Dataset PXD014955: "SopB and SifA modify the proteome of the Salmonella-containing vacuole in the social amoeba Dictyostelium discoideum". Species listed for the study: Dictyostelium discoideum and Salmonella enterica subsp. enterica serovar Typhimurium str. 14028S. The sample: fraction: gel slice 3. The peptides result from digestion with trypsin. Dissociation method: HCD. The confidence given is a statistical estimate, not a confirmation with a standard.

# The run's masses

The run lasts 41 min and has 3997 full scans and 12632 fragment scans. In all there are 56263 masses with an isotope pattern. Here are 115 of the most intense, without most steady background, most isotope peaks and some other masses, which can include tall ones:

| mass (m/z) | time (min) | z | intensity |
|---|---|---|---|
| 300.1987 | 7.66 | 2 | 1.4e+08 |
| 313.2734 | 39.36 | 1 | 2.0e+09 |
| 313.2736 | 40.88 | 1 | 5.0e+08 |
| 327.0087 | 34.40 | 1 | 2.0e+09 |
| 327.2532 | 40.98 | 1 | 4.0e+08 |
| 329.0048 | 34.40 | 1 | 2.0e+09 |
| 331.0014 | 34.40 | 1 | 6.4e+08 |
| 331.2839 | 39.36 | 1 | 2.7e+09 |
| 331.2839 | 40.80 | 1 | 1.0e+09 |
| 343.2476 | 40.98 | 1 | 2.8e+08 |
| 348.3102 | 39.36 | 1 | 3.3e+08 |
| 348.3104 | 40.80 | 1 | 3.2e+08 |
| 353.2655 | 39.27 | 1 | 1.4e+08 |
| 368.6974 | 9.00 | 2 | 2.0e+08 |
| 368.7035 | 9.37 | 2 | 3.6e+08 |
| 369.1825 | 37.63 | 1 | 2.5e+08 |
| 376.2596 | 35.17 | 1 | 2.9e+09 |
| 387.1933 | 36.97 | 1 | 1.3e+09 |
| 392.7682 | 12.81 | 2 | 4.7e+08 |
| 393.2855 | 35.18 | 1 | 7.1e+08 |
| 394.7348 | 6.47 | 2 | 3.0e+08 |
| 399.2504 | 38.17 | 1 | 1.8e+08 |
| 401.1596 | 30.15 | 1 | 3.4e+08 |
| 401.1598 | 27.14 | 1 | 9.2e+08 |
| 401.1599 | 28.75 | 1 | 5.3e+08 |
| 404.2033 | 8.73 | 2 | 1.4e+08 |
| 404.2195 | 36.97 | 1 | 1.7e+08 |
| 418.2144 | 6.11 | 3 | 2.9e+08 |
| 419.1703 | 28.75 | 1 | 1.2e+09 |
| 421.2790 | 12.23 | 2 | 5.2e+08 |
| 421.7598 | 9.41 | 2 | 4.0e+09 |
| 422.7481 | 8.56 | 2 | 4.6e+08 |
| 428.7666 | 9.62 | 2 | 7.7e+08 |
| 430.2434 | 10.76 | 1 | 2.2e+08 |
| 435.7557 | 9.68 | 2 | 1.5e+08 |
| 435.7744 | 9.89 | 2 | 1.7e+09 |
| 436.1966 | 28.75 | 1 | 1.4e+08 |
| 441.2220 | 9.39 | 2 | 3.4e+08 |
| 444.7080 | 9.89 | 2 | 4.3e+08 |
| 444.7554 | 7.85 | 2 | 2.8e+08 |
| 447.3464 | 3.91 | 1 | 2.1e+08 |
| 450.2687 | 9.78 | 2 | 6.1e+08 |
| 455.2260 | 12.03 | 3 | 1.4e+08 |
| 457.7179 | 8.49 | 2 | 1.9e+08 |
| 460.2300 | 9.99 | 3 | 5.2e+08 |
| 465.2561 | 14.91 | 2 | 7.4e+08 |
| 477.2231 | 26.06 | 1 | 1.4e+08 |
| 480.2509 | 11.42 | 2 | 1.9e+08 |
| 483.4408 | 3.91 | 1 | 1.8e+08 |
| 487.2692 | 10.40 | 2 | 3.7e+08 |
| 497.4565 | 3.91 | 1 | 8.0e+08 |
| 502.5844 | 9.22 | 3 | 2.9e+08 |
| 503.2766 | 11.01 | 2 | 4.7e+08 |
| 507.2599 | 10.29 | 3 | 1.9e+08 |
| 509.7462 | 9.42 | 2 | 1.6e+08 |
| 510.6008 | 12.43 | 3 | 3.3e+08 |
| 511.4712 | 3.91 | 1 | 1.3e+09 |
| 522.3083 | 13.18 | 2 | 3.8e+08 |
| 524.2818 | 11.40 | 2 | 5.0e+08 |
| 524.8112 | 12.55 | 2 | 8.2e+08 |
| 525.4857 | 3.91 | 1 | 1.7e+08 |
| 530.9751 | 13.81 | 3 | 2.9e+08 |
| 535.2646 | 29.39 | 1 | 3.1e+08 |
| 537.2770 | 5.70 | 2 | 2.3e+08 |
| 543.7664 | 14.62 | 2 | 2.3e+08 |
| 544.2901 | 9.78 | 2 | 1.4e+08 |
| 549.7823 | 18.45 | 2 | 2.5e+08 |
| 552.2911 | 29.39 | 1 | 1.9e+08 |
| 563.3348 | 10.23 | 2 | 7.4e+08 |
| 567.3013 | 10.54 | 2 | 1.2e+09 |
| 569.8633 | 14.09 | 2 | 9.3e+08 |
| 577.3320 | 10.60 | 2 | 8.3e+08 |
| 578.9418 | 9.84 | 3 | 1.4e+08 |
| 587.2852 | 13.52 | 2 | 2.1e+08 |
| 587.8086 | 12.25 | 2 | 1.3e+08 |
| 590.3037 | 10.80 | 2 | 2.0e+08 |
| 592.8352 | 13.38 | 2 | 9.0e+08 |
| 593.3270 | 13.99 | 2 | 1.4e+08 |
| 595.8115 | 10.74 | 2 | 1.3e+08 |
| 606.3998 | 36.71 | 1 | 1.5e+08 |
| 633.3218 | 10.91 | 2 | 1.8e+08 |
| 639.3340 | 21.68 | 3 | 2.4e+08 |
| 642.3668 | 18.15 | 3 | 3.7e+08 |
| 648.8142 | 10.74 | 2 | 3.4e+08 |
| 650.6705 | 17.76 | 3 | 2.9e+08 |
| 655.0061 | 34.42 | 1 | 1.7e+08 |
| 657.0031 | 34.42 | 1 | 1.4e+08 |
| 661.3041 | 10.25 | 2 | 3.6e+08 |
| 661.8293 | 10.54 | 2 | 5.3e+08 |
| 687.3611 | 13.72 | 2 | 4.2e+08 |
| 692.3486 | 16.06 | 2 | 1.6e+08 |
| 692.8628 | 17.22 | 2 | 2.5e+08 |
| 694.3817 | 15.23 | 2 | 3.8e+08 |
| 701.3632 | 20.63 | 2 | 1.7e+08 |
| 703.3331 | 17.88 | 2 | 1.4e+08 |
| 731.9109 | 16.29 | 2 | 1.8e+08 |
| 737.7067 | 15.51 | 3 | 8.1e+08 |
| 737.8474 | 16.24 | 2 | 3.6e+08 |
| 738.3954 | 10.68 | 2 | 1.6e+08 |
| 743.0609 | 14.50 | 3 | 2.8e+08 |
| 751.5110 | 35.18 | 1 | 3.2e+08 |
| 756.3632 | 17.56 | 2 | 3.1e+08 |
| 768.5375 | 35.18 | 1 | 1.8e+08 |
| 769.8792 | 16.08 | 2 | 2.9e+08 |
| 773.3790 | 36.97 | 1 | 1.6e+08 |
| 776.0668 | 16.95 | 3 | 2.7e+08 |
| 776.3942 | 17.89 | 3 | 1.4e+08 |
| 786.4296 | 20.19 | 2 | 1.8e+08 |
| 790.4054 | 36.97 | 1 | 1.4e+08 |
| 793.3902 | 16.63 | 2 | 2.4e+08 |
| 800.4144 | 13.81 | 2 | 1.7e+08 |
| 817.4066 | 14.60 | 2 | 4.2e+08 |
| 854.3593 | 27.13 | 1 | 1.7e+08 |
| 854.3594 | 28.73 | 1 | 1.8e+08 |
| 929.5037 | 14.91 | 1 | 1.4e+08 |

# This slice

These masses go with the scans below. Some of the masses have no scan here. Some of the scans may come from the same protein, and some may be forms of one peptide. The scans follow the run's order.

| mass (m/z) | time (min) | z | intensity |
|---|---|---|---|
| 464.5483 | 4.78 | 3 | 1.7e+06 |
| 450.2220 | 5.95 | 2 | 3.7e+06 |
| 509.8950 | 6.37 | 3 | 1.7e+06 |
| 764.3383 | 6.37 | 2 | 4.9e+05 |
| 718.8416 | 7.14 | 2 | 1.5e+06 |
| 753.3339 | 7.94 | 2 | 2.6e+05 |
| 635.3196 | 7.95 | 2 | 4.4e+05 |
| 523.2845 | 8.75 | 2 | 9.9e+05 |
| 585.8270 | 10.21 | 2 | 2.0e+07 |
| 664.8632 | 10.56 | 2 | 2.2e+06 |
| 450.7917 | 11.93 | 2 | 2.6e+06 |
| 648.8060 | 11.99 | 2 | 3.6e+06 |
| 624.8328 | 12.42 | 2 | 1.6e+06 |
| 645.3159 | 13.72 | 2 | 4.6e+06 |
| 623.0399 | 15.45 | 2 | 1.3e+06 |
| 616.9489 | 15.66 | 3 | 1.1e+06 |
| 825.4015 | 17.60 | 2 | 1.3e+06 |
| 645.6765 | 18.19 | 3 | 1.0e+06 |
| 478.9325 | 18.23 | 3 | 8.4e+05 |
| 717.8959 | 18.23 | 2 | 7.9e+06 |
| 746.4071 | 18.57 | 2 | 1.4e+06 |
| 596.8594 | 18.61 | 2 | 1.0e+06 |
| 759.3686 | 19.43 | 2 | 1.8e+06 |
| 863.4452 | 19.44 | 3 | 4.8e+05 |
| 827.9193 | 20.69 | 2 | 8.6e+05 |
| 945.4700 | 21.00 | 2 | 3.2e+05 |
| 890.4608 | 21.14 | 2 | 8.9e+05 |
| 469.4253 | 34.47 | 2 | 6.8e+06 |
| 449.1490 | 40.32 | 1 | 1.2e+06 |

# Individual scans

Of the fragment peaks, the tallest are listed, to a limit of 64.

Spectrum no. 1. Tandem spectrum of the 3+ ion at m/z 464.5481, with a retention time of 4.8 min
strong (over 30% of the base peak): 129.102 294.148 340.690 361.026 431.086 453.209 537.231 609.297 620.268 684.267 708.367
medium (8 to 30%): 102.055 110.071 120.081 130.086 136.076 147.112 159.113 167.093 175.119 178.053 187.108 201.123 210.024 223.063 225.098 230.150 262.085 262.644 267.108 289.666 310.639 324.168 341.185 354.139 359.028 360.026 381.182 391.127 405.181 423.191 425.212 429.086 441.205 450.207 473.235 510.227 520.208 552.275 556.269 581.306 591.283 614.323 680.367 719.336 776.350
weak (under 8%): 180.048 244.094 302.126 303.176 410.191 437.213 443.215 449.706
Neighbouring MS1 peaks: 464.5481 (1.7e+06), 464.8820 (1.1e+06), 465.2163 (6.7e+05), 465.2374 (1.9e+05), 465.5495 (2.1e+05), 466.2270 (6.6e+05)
Rank 1: VSHEVGVM[Oxidation]NEM[Oxidation]K
Posterior probability: 0.99
Matched peaks: imm E = 102.055, imm H = 110.071, y1-H2O = 129.102, y1-NH3 = 130.086, y1 = 147.112, a2 = 159.113, b2 = 187.108, y2-CH4SO = 230.150, y2 = 294.148, b3 = 324.168, internal-SHE = 354.139, internal-M[Oxidation]NE = 391.127, y3-H2O = 405.181, y3 = 423.191, a4 = 425.212, parent-CH4SO³⁺ = 443.215, b4 = 453.209, y4-CH4SO = 473.235, y4-NH3 = 520.208, y4 = 537.231, b5 = 552.275, a6 = 581.306, b6-H2O = 591.283, b6 = 609.297, y5-CH4SO = 620.268, a7 = 680.367, y5 = 684.267, b7 = 708.367, y6-CH4SO = 719.336

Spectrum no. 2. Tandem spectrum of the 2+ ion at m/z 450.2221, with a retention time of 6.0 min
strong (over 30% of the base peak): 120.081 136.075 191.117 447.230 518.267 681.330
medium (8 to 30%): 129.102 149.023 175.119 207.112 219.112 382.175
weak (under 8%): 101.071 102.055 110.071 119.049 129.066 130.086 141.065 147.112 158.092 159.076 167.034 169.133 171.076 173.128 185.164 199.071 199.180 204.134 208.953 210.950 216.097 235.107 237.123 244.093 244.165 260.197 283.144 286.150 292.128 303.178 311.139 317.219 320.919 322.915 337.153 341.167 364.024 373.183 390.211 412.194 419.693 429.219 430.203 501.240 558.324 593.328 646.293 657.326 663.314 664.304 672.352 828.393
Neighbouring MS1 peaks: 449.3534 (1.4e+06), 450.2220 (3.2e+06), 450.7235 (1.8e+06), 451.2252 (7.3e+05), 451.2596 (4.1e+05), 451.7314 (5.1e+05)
Rank 1: AFYAGSQR
Posterior probability: 0.99
Matched peaks: imm Q = 101.071, imm F = 120.081, internal-AG = 129.066, imm Y = 136.075, y1-NH3 = 158.092, y1 = 175.119, a2 = 191.117, internal-YA-CO = 207.112, internal-SQ = 216.097, b2 = 219.112, internal-YA = 235.107, internal-FY-CO = 283.144, y2-NH3 = 286.150, internal-YAG = 292.128, y2 = 303.178, internal-FY = 311.139, y6²⁺ = 341.167, y3-NH3 = 373.183, b3 = 382.175, y3 = 390.211, y4-H2O = 429.219, y4-NH3 = 430.203, y4 = 447.230, y5-NH3 = 501.240, y5 = 518.267, y6-H2O = 663.314, y6-NH3 = 664.304, y6 = 681.330, y7 = 828.393

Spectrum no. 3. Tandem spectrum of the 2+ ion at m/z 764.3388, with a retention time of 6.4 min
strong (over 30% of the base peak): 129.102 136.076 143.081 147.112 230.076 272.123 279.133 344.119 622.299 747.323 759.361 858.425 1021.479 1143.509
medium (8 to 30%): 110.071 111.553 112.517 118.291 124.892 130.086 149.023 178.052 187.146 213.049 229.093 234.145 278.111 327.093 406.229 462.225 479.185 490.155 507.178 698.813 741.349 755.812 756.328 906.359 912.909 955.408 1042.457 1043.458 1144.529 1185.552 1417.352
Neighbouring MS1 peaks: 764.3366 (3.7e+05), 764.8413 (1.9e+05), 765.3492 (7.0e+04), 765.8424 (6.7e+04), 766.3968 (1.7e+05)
Rank 1: DNNYYVHSEATSK
Posterior probability: 0.99
Matched peaks: imm H = 110.071, y1-H2O = 129.102, y1-NH3 = 130.086, imm Y = 136.076, y1 = 147.112, b2-NH3 = 213.049, internal-NN = 229.093, b2 = 230.076, y2 = 234.145, internal-NY = 278.111, b3-NH3 = 327.093, b3 = 344.119, y4 = 406.229, a4 = 479.185, b4-NH3 = 490.155, b4 = 507.178, y6 = 622.299, y7-H2O = 741.349, parent-NH3²⁺ = 755.812, y7 = 759.361, y8 = 858.425, b7 = 906.359, y9 = 1021.479

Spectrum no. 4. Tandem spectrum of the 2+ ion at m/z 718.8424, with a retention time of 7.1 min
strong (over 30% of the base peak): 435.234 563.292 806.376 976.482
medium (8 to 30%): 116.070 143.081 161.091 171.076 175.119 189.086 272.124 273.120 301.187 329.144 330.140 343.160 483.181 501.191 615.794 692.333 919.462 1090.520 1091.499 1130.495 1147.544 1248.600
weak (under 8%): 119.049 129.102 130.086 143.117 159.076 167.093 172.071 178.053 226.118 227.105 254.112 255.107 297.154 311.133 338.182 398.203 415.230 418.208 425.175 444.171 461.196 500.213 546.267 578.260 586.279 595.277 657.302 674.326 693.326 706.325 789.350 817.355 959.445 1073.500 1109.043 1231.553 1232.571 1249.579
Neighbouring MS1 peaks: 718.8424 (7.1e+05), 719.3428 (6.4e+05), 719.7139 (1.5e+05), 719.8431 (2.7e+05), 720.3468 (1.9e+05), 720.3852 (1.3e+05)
Rank 1: STTGNGINEQPYR
Posterior probability: 0.99
Matched peaks: internal-TG = 159.076, a2 = 161.091, b2-H2O = 171.076, internal-GN = 172.071, y1 = 175.119, b2 = 189.086, internal-QP = 226.118, internal-TGN-H2O = 255.107, b3-H2O = 272.124, internal-TGN = 273.120, b4-H2O = 329.144, internal-TGNG = 330.140, y2 = 338.182, y3-NH3 = 418.208, y3 = 435.234, b5-NH3 = 444.171, b5 = 461.196, b6-H2O = 500.213, b6-NH3 = 501.191, y4-NH3 = 546.267, y4 = 563.292, y11-H2O²⁺ = 615.794, y5-H2O = 674.326, y5 = 692.333, y6-NH3 = 789.350, y6 = 806.376, y7 = 919.462, y8 = 976.482, y9-NH3 = 1073.500, y9 = 1090.520, y10 = 1147.544, y11 = 1248.600

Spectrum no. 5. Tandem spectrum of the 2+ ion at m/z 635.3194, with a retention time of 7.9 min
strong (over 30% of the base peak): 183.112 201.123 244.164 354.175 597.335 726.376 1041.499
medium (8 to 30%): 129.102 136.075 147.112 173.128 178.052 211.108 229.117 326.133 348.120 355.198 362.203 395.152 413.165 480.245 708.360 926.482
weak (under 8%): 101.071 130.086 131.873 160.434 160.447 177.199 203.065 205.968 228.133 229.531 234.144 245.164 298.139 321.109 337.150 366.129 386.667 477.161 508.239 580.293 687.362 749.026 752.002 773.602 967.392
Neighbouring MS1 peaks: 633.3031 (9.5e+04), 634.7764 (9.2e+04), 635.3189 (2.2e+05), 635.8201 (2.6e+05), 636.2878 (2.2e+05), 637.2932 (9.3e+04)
Rank 1: EVDSIEPQQPK
Posterior probability: 0.98
Matched peaks: imm Q = 101.071, y1-H2O = 129.102, y1-NH3 = 130.086, y1 = 147.112, a2 = 201.123, internal-DS = 203.065, b2-H2O = 211.108, b2 = 229.117, y2 = 244.164, b3-H2O = 326.133, internal-PQQ = 354.175, y3-NH3 = 355.198, b4-H2O = 413.165, y5 = 597.335, y6-H2O = 708.360, y6 = 726.376, y8 = 926.482

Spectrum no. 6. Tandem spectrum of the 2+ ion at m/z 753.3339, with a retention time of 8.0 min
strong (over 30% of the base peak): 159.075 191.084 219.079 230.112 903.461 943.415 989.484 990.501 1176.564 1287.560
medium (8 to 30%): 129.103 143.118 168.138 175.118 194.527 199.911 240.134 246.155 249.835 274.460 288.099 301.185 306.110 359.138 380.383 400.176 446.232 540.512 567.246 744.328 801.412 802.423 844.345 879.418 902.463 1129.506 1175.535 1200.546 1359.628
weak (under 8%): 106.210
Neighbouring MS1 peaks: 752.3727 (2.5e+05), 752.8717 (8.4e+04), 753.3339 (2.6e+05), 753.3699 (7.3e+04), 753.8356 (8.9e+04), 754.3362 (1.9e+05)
Rank 1: M[Oxidation]ASASVVNYGM[Oxidation]SEK
Posterior probability: 0.90
Matched peaks: y1-H2O = 129.103, a2 = 191.084, b2 = 219.079, internal-ASA = 230.112, b3-H2O = 288.099, b3 = 306.110, b4-H2O = 359.138, y5 = 567.246, parent-H2O²⁺ = 744.328, y7 = 844.345, y8-CH4SO = 879.418, y8 = 943.415, y10 = 1129.506, y11 = 1200.546, y12 = 1287.560

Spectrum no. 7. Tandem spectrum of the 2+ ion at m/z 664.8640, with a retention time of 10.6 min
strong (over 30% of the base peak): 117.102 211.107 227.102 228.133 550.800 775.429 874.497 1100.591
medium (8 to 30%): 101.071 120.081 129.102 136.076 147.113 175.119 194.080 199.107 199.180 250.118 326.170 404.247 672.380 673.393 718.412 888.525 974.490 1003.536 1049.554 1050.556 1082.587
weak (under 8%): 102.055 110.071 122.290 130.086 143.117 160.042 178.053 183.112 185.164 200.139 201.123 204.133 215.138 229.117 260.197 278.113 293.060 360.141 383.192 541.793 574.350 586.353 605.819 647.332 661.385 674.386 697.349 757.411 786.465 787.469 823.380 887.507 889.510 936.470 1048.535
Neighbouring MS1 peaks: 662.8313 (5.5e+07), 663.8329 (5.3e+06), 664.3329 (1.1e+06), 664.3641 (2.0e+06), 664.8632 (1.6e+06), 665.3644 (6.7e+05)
Rank 1: VQPEVGGSGIGSLK isolated at M+1
Posterior probability: 0.99
Matched peaks: imm Q = 101.071, imm E = 102.055, y1-H2O = 129.102, y1-NH3 = 130.086, y1 = 147.113, internal-SL-H2O = 183.112, internal-PE-CO = 199.107, a2 = 200.139, internal-SL = 201.123, b2-NH3 = 211.107, internal-PE = 227.102, b2 = 228.133, internal-EV = 229.117, y2 = 260.197, internal-PEV = 326.170, internal-PEVG = 383.192, y4 = 404.247, y12-H2O²⁺ = 541.793, y12²⁺ = 550.800, y6 = 574.350, y13-H2O²⁺ = 605.819, y7 = 661.385, y8 = 718.412, y9-H2O = 757.411, y9 = 775.429, y10 = 874.497, y11 = 1003.536, y12-H2O = 1082.587, y12 = 1100.591

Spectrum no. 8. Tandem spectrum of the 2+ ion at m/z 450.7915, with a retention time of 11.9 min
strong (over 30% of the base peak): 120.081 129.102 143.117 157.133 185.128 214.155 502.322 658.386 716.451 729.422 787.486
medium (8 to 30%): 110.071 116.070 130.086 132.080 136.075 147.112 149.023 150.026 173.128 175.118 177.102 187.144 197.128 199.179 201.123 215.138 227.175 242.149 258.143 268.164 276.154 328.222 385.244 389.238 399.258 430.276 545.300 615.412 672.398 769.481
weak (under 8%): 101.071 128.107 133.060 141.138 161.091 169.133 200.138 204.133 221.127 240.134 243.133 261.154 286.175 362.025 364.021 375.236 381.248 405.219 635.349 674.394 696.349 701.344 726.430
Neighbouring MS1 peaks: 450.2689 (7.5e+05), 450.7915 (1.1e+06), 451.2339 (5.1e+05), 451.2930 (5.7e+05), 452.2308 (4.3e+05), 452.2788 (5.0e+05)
Rank 1: LATILLEK
Posterior probability: 0.99
Matched peaks: y1-H2O = 129.102, y1-NH3 = 130.086, y1 = 147.112, a2 = 157.133, b2 = 185.128, y2-H2O = 258.143, b3-H2O = 268.164, y2 = 276.154, b3 = 286.175, internal-TIL = 328.222, b4-H2O = 381.248, y7-H2O²⁺ = 385.244, y3 = 389.238, b4 = 399.258, y4 = 502.322, y6 = 716.451, y7-H2O = 769.481, y7 = 787.486

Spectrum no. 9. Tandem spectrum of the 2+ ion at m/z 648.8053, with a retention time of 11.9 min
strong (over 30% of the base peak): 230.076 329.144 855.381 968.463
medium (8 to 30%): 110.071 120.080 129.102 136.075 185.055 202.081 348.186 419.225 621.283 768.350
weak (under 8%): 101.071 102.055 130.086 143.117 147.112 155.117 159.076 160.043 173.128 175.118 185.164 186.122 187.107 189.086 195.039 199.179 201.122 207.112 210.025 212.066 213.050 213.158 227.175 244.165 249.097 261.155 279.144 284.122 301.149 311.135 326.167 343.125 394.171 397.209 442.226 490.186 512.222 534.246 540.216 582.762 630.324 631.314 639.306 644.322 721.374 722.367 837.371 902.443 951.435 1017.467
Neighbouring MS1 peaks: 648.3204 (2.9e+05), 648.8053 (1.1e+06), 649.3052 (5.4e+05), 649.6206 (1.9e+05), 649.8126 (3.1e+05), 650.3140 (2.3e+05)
Rank 1: DNVLSFSDASNK
Posterior probability: 0.99
Matched peaks: imm F = 120.080, y1-H2O = 129.102, y1-NH3 = 130.086, y1 = 147.112, internal-AS = 159.076, internal-LS-CO = 173.128, internal-VL-CO = 185.164, internal-LS = 201.122, a2 = 202.081, b2-H2O = 212.066, b2-NH3 = 213.050, internal-VL = 213.158, b2 = 230.076, y2 = 261.155, a3 = 301.149, b3-H2O = 311.135, b3 = 329.144, y3 = 348.186, y4 = 419.225, b4 = 442.226, y5 = 534.246, y6 = 621.283, y7 = 768.350, y8-H2O = 837.371, y8 = 855.381, y9-NH3 = 951.435, y9 = 968.463

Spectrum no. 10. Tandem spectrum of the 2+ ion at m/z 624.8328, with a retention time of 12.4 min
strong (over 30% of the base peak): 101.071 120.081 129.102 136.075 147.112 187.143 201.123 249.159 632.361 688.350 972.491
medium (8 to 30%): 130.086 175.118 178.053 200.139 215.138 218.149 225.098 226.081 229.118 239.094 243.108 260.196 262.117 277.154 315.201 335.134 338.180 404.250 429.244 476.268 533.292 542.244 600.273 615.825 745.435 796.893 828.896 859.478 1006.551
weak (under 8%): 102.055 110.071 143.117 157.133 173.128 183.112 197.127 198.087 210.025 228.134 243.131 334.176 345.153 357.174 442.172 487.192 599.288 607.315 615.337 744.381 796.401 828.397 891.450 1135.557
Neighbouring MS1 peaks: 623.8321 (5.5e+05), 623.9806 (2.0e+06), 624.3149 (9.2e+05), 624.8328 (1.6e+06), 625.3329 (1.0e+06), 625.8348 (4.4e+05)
Rank 1: QNFNIVEGSIK
Posterior probability: 0.99
Matched peaks: a1 = 101.071, imm E = 102.055, imm F = 120.081, y1-H2O = 129.102, y1-NH3 = 130.086, y1 = 147.112, b2-H2O = 225.098, b2-NH3 = 226.081, b2 = 243.108, y2 = 260.196, y4 = 404.250, b4-NH3 = 487.192, y5 = 533.292, b5-H2O = 599.288, b5-NH3 = 600.273, y6-NH3 = 615.337, parent-H2O²⁺ = 615.825, y6 = 632.361, y7 = 745.435, b7-NH3 = 828.397, y8 = 859.478, y9 = 1006.551

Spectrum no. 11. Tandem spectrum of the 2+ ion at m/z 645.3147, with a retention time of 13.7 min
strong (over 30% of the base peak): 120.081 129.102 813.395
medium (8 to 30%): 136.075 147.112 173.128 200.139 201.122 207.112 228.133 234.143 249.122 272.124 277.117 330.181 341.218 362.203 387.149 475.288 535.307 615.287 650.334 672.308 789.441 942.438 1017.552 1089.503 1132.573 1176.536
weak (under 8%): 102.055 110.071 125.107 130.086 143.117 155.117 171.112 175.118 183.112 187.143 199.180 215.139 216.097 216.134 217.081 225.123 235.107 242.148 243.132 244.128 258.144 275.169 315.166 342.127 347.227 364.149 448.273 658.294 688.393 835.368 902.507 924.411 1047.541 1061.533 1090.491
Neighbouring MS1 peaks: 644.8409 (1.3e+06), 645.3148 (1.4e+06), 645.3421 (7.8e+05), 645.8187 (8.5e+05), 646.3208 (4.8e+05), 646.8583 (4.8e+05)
Rank 1: LSFEYDSTLSK
Posterior probability: 0.99
Matched peaks: imm E = 102.055, imm F = 120.081, y1-H2O = 129.102, y1-NH3 = 130.086, imm Y = 136.075, y1 = 147.112, a2 = 173.128, b2-H2O = 183.112, internal-TL-CO = 187.143, b2 = 201.122, internal-SF-CO = 207.112, internal-TL = 215.139, y2-H2O = 216.134, y2 = 234.143, internal-SF = 235.107, internal-FE-CO = 249.122, internal-FE = 277.117, b3-H2O = 330.181, y3 = 347.227, internal-SFE = 364.149, y4 = 448.273, y5 = 535.307, y6 = 650.334, y7 = 813.395, y8 = 942.438, y9 = 1089.503, y10 = 1176.536

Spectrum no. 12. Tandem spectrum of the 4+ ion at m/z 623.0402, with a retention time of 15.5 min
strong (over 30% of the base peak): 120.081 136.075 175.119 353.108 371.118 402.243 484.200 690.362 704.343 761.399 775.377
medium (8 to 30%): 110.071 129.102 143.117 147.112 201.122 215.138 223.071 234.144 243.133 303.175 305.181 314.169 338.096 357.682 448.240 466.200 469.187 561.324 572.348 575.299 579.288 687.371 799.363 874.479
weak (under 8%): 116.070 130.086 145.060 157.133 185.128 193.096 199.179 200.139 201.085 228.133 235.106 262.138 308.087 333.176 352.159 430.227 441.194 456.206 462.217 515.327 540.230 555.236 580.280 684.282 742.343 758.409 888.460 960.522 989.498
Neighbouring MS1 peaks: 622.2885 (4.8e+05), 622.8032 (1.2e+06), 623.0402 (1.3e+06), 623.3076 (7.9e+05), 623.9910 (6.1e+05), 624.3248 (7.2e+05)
Rank 1: DVHNLYGYYYHM[Oxidation]ASADGLVQR isolated at M+1
Posterior probability: 0.99
Matched peaks: imm H = 110.071, imm Y = 136.075, y1 = 175.119, y2 = 303.175, b3 = 352.159, y3 = 402.243, b4 = 466.200, y4 = 515.327, y5 = 572.348, b5 = 579.288, y6 = 687.371, b6 = 742.343, y7 = 758.409, b7 = 799.363

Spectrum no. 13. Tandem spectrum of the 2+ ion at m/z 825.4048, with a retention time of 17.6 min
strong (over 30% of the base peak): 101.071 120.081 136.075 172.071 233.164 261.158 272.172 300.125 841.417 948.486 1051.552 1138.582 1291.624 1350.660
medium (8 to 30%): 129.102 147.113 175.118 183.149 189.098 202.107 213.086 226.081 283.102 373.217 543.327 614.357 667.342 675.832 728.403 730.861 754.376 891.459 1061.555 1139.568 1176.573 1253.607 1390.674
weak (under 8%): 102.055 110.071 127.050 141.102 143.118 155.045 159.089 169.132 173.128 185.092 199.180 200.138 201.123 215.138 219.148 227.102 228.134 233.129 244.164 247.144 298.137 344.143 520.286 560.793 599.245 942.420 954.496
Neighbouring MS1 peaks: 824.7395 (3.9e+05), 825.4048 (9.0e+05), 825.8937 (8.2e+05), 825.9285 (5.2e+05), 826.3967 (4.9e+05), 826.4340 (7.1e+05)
Rank 1: GNQPDSPISSFFTPR
Posterior probability: 0.90
Matched peaks: imm Q = 101.071, imm F = 120.081, b2-NH3 = 155.045, b2 = 172.071, internal-IS-CO = 173.128, y1 = 175.118, internal-SP = 185.092, internal-IS = 201.123, internal-PD = 213.086, y2 = 272.172, b3-NH3 = 283.102, b3 = 300.125, y3 = 373.217, y4 = 520.286, y10-H2O²⁺ = 560.793, b6 = 599.245, y5 = 667.342, y12²⁺ = 675.832, y13-H2O²⁺ = 730.861, y6 = 754.376, y7 = 841.417, y8 = 954.496, y9 = 1051.552, y10 = 1138.582, y11 = 1253.607, y12 = 1350.660

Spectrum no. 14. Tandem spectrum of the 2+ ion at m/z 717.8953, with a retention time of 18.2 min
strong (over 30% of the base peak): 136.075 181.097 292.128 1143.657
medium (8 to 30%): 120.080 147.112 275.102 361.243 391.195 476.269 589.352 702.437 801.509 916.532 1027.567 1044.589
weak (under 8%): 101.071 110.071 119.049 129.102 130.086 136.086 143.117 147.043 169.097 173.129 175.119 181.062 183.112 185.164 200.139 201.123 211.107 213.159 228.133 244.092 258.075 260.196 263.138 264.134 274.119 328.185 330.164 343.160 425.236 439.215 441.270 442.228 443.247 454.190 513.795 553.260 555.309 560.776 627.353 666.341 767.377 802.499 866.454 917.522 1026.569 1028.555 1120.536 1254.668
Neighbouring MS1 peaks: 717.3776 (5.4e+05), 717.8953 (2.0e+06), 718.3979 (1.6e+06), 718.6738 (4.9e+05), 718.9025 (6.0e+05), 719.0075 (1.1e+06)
Rank 1: YQVQDVLLDTIK
Posterior probability: 0.99
Matched peaks: imm Q = 101.071, y1-H2O = 129.102, y1-NH3 = 130.086, imm Y = 136.075, y1 = 147.112, internal-VL-CO = 185.164, internal-QV-CO = 200.139, internal-VL = 213.159, internal-QV = 228.133, internal-QD = 244.092, y2 = 260.196, a2 = 264.134, b2-H2O = 274.119, b2-NH3 = 275.102, b2 = 292.128, internal-DVL = 328.185, internal-LDT = 330.164, internal-VQD = 343.160, y3 = 361.243, b3 = 391.195, internal-DVLL = 441.270, internal-VQDV = 442.228, internal-LLDT = 443.247, y4 = 476.269, y9-H2O²⁺ = 513.795, y5 = 589.352, y11-H2O²⁺ = 627.353, y6 = 702.437, y7 = 801.509, y8 = 916.532, y9-NH3 = 1027.567, y9 = 1044.589, y10 = 1143.657

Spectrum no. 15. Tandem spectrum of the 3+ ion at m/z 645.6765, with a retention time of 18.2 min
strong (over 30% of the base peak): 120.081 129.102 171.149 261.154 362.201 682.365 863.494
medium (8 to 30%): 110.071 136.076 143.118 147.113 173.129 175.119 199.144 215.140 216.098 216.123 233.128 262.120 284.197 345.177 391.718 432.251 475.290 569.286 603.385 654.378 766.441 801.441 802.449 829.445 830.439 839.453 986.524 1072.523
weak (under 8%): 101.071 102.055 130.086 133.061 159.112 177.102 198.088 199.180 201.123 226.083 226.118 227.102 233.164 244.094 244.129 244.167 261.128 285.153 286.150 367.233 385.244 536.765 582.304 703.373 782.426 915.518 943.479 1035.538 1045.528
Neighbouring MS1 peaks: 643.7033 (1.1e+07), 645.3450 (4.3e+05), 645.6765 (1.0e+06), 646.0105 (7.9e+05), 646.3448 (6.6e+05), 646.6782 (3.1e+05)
Rank 1: REPWLFNEPYTTIIR
Posterior probability: 0.99
Matched peaks: imm E = 102.055, imm F = 120.081, imm Y = 136.076, y1 = 175.119, internal-TI = 215.140, internal-NE-CO = 216.098, internal-NE-H2O = 226.083, internal-EP = 227.102, internal-NE = 244.094, internal-FN = 262.120, b2 = 286.150, y7²⁺ = 432.251, b8²⁺ = 536.765, b4 = 569.286, y5 = 603.385, b5 = 682.365, y6 = 766.441, a6 = 801.441, b6 = 829.445, y7 = 863.494, b7 = 943.479, b8 = 1072.523

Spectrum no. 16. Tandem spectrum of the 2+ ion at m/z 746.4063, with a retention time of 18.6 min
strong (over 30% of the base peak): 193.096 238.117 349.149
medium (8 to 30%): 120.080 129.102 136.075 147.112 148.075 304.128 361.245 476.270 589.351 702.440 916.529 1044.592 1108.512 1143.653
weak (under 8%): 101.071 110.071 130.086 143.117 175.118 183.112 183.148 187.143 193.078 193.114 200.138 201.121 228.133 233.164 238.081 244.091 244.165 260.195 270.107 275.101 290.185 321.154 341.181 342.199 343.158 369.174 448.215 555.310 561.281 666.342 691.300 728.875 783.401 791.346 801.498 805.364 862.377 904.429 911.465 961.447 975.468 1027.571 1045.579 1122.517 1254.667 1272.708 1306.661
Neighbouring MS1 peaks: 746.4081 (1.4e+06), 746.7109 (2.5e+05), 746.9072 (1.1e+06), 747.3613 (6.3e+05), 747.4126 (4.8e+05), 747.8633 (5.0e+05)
Against scan 14, this peptide measures about 57.02 Da heavier. Recurring here: that scan's y3, y4, y5, y6, y7, y8, y9 and y10. Shifted by that mass: scan 14's b2 to 349.149, b3 to 448.215.
Rank 1: [Carbamidomethyl]-YQVQDVLLDTIK
Posterior probability: 0.75
Matched peaks: imm Q = 101.071, y1-H2O = 129.102, y1-NH3 = 130.086, imm Y = 136.075, y1 = 147.112, a1 = 193.096, internal-QV-CO = 200.138, internal-QV = 228.133, internal-QD = 244.091, y2 = 260.195, a2 = 321.154, internal-LLD = 342.199, internal-VQD = 343.158, b2 = 349.149, y3 = 361.245, b3 = 448.215, y4 = 476.270, y5 = 589.351, b5 = 691.300, y6 = 702.440, y7 = 801.498, y8 = 916.529, y9-NH3 = 1027.571, y9 = 1044.592, y10 = 1143.653

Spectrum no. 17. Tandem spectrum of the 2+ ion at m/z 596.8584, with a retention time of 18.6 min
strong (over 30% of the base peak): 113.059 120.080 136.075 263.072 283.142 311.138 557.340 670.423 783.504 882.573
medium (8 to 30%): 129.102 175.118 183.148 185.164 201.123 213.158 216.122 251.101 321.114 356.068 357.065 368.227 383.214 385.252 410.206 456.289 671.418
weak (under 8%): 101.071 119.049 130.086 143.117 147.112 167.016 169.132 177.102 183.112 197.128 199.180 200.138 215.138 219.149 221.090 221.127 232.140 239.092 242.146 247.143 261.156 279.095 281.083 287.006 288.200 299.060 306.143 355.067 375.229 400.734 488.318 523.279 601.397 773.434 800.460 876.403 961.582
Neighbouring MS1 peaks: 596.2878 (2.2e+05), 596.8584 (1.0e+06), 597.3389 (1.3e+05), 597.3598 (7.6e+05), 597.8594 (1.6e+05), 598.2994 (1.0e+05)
Rank 1: YFVLLTAPLR
Posterior probability: 0.99
Matched peaks: imm F = 120.080, imm Y = 136.075, y1 = 175.118, internal-VL-CO = 185.164, internal-LT-H2O = 197.128, internal-VL = 213.158, internal-LT = 215.138, internal-FV-CO = 219.149, internal-FV = 247.143, a2 = 283.142, y2 = 288.200, b2 = 311.138, y3-NH3 = 368.227, y3 = 385.252, b3 = 410.206, y4 = 456.289, y5 = 557.340, y6 = 670.423, y7 = 783.504, y8 = 882.573

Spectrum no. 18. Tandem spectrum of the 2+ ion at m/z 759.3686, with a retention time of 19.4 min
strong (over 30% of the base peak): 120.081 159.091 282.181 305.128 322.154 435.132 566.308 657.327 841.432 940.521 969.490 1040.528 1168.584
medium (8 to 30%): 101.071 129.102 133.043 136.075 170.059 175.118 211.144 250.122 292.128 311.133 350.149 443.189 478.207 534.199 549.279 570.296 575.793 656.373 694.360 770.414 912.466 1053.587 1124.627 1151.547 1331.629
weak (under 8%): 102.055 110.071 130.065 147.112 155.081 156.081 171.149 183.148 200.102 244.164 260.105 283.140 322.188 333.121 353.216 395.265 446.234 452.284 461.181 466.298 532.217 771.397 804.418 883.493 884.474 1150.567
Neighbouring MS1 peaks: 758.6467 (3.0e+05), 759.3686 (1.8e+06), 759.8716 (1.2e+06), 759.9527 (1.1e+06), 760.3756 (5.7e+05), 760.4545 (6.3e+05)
Rank 1: WYQAGAFQPFFR
Posterior probability: 0.99
Matched peaks: imm Q = 101.071, imm F = 120.081, imm Y = 136.075, imm W = 159.091, y1 = 175.118, internal-QA = 200.102, internal-YQ = 292.128, a2 = 322.154, y2 = 322.188, b2 = 350.149, b3-NH3 = 461.181, b3 = 478.207, b4-NH3 = 532.217, y4-NH3 = 549.279, y4 = 566.308, y5 = 694.360, y6 = 841.432, y7 = 912.466, y8 = 969.490, y9 = 1040.528, y10 = 1168.584

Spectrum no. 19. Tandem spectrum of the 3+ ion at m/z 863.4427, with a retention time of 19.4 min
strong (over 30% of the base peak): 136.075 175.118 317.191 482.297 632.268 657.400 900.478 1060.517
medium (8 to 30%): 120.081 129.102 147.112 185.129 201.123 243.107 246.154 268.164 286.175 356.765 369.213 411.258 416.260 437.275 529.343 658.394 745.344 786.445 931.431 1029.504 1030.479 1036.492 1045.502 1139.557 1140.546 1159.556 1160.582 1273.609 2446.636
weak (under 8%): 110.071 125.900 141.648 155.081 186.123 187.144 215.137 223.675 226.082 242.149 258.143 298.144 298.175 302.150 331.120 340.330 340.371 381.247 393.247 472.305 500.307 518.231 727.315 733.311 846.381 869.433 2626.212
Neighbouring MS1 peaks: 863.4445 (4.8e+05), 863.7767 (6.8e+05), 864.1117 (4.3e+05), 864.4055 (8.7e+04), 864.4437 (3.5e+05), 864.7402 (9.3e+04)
Rank 1: LATLTPGFSGADIANVC[Carbamidomethyl]NEGALVAAR
Posterior probability: 0.99
Matched peaks: imm F = 120.081, internal-PG = 155.081, y1 = 175.118, b2 = 185.129, internal-TL-CO = 187.144, internal-TL = 215.137, internal-GAL = 242.149, y2 = 246.154, b3-H2O = 268.164, b3 = 286.175, internal-PGF = 302.150, y3 = 317.191, internal-LTPG = 369.213, b4-H2O = 381.247, y4 = 416.260, b5-H2O = 482.297, b5 = 500.307, y5 = 529.343, y7 = 657.400, y8 = 786.445, y9 = 900.478, y21-NH3²⁺ = 1036.492, y10 = 1060.517

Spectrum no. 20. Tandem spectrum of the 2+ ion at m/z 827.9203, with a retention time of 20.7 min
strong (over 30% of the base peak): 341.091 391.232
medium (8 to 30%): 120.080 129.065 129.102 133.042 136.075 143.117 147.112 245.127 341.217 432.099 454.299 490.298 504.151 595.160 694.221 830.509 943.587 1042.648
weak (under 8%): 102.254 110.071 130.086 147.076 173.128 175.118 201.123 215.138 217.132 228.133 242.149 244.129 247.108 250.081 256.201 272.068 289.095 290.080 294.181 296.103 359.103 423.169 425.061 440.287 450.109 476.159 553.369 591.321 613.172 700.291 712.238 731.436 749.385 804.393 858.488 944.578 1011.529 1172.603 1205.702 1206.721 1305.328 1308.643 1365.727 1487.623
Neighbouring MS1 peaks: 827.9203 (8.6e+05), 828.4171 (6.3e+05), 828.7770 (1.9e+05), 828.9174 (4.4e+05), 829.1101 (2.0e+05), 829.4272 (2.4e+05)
Rank 1: EC[Carbamidomethyl]C[Carbamidomethyl]YVLVQLVPFK
Posterior probability: 0.99
Matched peaks: imm F = 120.080, y1-H2O = 129.102, y1-NH3 = 130.086, imm C(cam) = 133.042, imm Y = 136.075, y1 = 147.112, internal-PF-CO = 217.132, internal-VQ = 228.133, internal-QL = 242.149, internal-PF = 245.127, b2-H2O = 272.068, b2 = 290.080, y2 = 294.181, internal-LVQ = 341.217, y3 = 391.232, internal-C[Carbamidomethyl]YV = 423.169, b3-H2O = 432.099, internal-VLVQ = 440.287, b3 = 450.109, internal-LVQL = 454.299, y4 = 490.298, b4-H2O = 595.160, b4 = 613.172, b5-H2O = 694.221, b5 = 712.238, y6 = 731.436, y7 = 830.509, y8 = 943.587, y9 = 1042.648

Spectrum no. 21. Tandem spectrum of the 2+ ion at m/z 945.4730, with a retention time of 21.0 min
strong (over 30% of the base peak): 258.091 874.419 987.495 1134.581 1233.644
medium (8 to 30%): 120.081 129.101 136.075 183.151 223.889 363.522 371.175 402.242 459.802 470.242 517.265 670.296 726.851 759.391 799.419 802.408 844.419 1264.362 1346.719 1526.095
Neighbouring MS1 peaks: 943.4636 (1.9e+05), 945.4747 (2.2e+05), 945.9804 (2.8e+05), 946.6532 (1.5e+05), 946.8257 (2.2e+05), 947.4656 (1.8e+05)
Rank 1: ANTPC[Carbamidomethyl]IVFIDEIDAVGR
Posterior probability: 0.99
Matched peaks: imm F = 120.081, internal-PC[Carbamidomethyl] = 258.091, y4 = 402.242, internal-PC[Carbamidomethyl]IV = 470.242, y5 = 517.265, y7 = 759.391, y14²⁺ = 802.408, y15-NH3²⁺ = 844.419, y8 = 874.419, y9 = 987.495, y10 = 1134.581, y11 = 1233.644, y12 = 1346.719

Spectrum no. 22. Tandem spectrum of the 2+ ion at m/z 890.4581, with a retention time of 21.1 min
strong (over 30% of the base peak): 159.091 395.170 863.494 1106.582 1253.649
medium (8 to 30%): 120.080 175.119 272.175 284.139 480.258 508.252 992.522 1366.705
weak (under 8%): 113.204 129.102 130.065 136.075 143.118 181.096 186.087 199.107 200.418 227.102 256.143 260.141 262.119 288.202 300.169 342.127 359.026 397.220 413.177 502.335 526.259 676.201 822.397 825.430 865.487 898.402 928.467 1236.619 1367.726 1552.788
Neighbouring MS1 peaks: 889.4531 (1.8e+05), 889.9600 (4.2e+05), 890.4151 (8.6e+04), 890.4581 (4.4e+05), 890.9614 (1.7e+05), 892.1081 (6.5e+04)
Rank 1: EPWLFNEPYTTIIR isolated at M+1
Posterior probability: 0.99
Matched peaks: imm F = 120.080, imm Y = 136.075, imm W = 159.091, y1 = 175.119, a2 = 199.107, b2 = 227.102, internal-PW-CO = 256.143, internal-FN = 262.119, internal-WL-CO = 272.175, internal-PW = 284.139, y2 = 288.202, internal-WL = 300.169, b3-H2O = 395.170, internal-PWL = 397.220, b3 = 413.177, y4 = 502.335, b4-H2O = 508.252, b4 = 526.259, y13²⁺ = 825.430, y7 = 863.494, b7-H2O = 898.402, y8 = 992.522, y9 = 1106.582, y10-NH3 = 1236.619, y10 = 1253.649, y12 = 1552.788

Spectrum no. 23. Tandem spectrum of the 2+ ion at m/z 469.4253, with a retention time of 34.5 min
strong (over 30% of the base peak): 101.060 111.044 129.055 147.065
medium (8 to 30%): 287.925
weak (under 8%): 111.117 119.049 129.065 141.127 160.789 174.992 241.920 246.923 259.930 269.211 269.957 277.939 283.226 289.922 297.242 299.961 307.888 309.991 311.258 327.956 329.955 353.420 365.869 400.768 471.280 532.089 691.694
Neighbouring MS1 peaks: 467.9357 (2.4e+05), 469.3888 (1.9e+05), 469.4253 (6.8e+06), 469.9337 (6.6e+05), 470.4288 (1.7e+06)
Rank 1: unidentified

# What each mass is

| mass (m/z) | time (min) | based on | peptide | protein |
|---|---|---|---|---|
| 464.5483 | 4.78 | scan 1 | VSHEVGVM[Oxidation]NEM[Oxidation]K | modA |
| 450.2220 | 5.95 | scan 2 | AFYAGSQR | modA |
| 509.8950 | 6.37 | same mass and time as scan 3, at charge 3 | DNNYYVHSEATSK | modA |
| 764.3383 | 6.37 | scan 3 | DNNYYVHSEATSK | modA |
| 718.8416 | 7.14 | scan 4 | STTGNGINEQPYR | modA |
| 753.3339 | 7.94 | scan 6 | M[Oxidation]ASASVVNYGM[Oxidation]SEK | rcaA |
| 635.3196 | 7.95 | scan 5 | EVDSIEPQQPK | rcaA |
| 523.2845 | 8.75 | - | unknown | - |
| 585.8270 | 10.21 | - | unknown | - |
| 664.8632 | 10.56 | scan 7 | VQPEVGGSGIGSLK isolated at M+1 | rcaA |
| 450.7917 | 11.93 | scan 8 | LATILLEK | rcaA |
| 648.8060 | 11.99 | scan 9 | DNVLSFSDASNK | modA |
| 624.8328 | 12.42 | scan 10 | QNFNIVEGSIK | modA |
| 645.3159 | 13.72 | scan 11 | LSFEYDSTLSK | modA |
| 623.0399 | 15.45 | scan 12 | DVHNLYGYYYHM[Oxidation]ASADGLVQR isolated at M+1 | modA |
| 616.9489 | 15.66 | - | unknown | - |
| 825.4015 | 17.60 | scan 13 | GNQPDSPISSFFTPR | rcaA |
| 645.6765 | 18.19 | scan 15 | REPWLFNEPYTTIIR | modA |
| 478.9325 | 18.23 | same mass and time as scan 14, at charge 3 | YQVQDVLLDTIK | modA |
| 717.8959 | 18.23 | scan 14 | YQVQDVLLDTIK | modA |
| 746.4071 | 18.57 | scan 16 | [Carbamidomethyl]-YQVQDVLLDTIK (uncertain) | modA, if the peptide is right |
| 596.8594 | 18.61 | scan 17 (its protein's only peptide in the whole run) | YFVLLTAPLR | mroh1 (rests on one peptide) |
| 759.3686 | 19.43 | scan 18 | WYQAGAFQPFFR | modA |
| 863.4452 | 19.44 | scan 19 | LATLTPGFSGADIANVC[Carbamidomethyl]NEGALVAAR | rcaA |
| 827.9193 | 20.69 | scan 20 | EC[Carbamidomethyl]C[Carbamidomethyl]YVLVQLVPFK | modA |
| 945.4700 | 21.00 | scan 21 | ANTPC[Carbamidomethyl]IVFIDEIDAVGR | rcaA |
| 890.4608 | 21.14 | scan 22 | EPWLFNEPYTTIIR isolated at M+1 | modA |
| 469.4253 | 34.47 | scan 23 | unknown | - |
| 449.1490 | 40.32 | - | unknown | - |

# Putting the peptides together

- Scans 1, 2, 3, 4, 9, 10, 11, 12, 14, 15, 18, 20 and 22: 13 peptides of Neutral alpha-glucosidase AB (modA, Q94502). These scans cover residues 43-54, 57-67, 117-128, 153-165, 279-291, 472-484, 568-588, 602-609, 662-673, 683-697, 868-879 and 914-924 of its 943 residues. Scan 16 may belong here too.
- Scans 5, 6, 7, 8, 13, 19 and 21: 7 peptides of Peptidase M41, FtsH domain-containing protein (rcaA, Q75JS8). These scans cover residues 178-192, 248-261, 444-460, 552-577, 700-713, 769-776 and 824-834 of its 844 residues.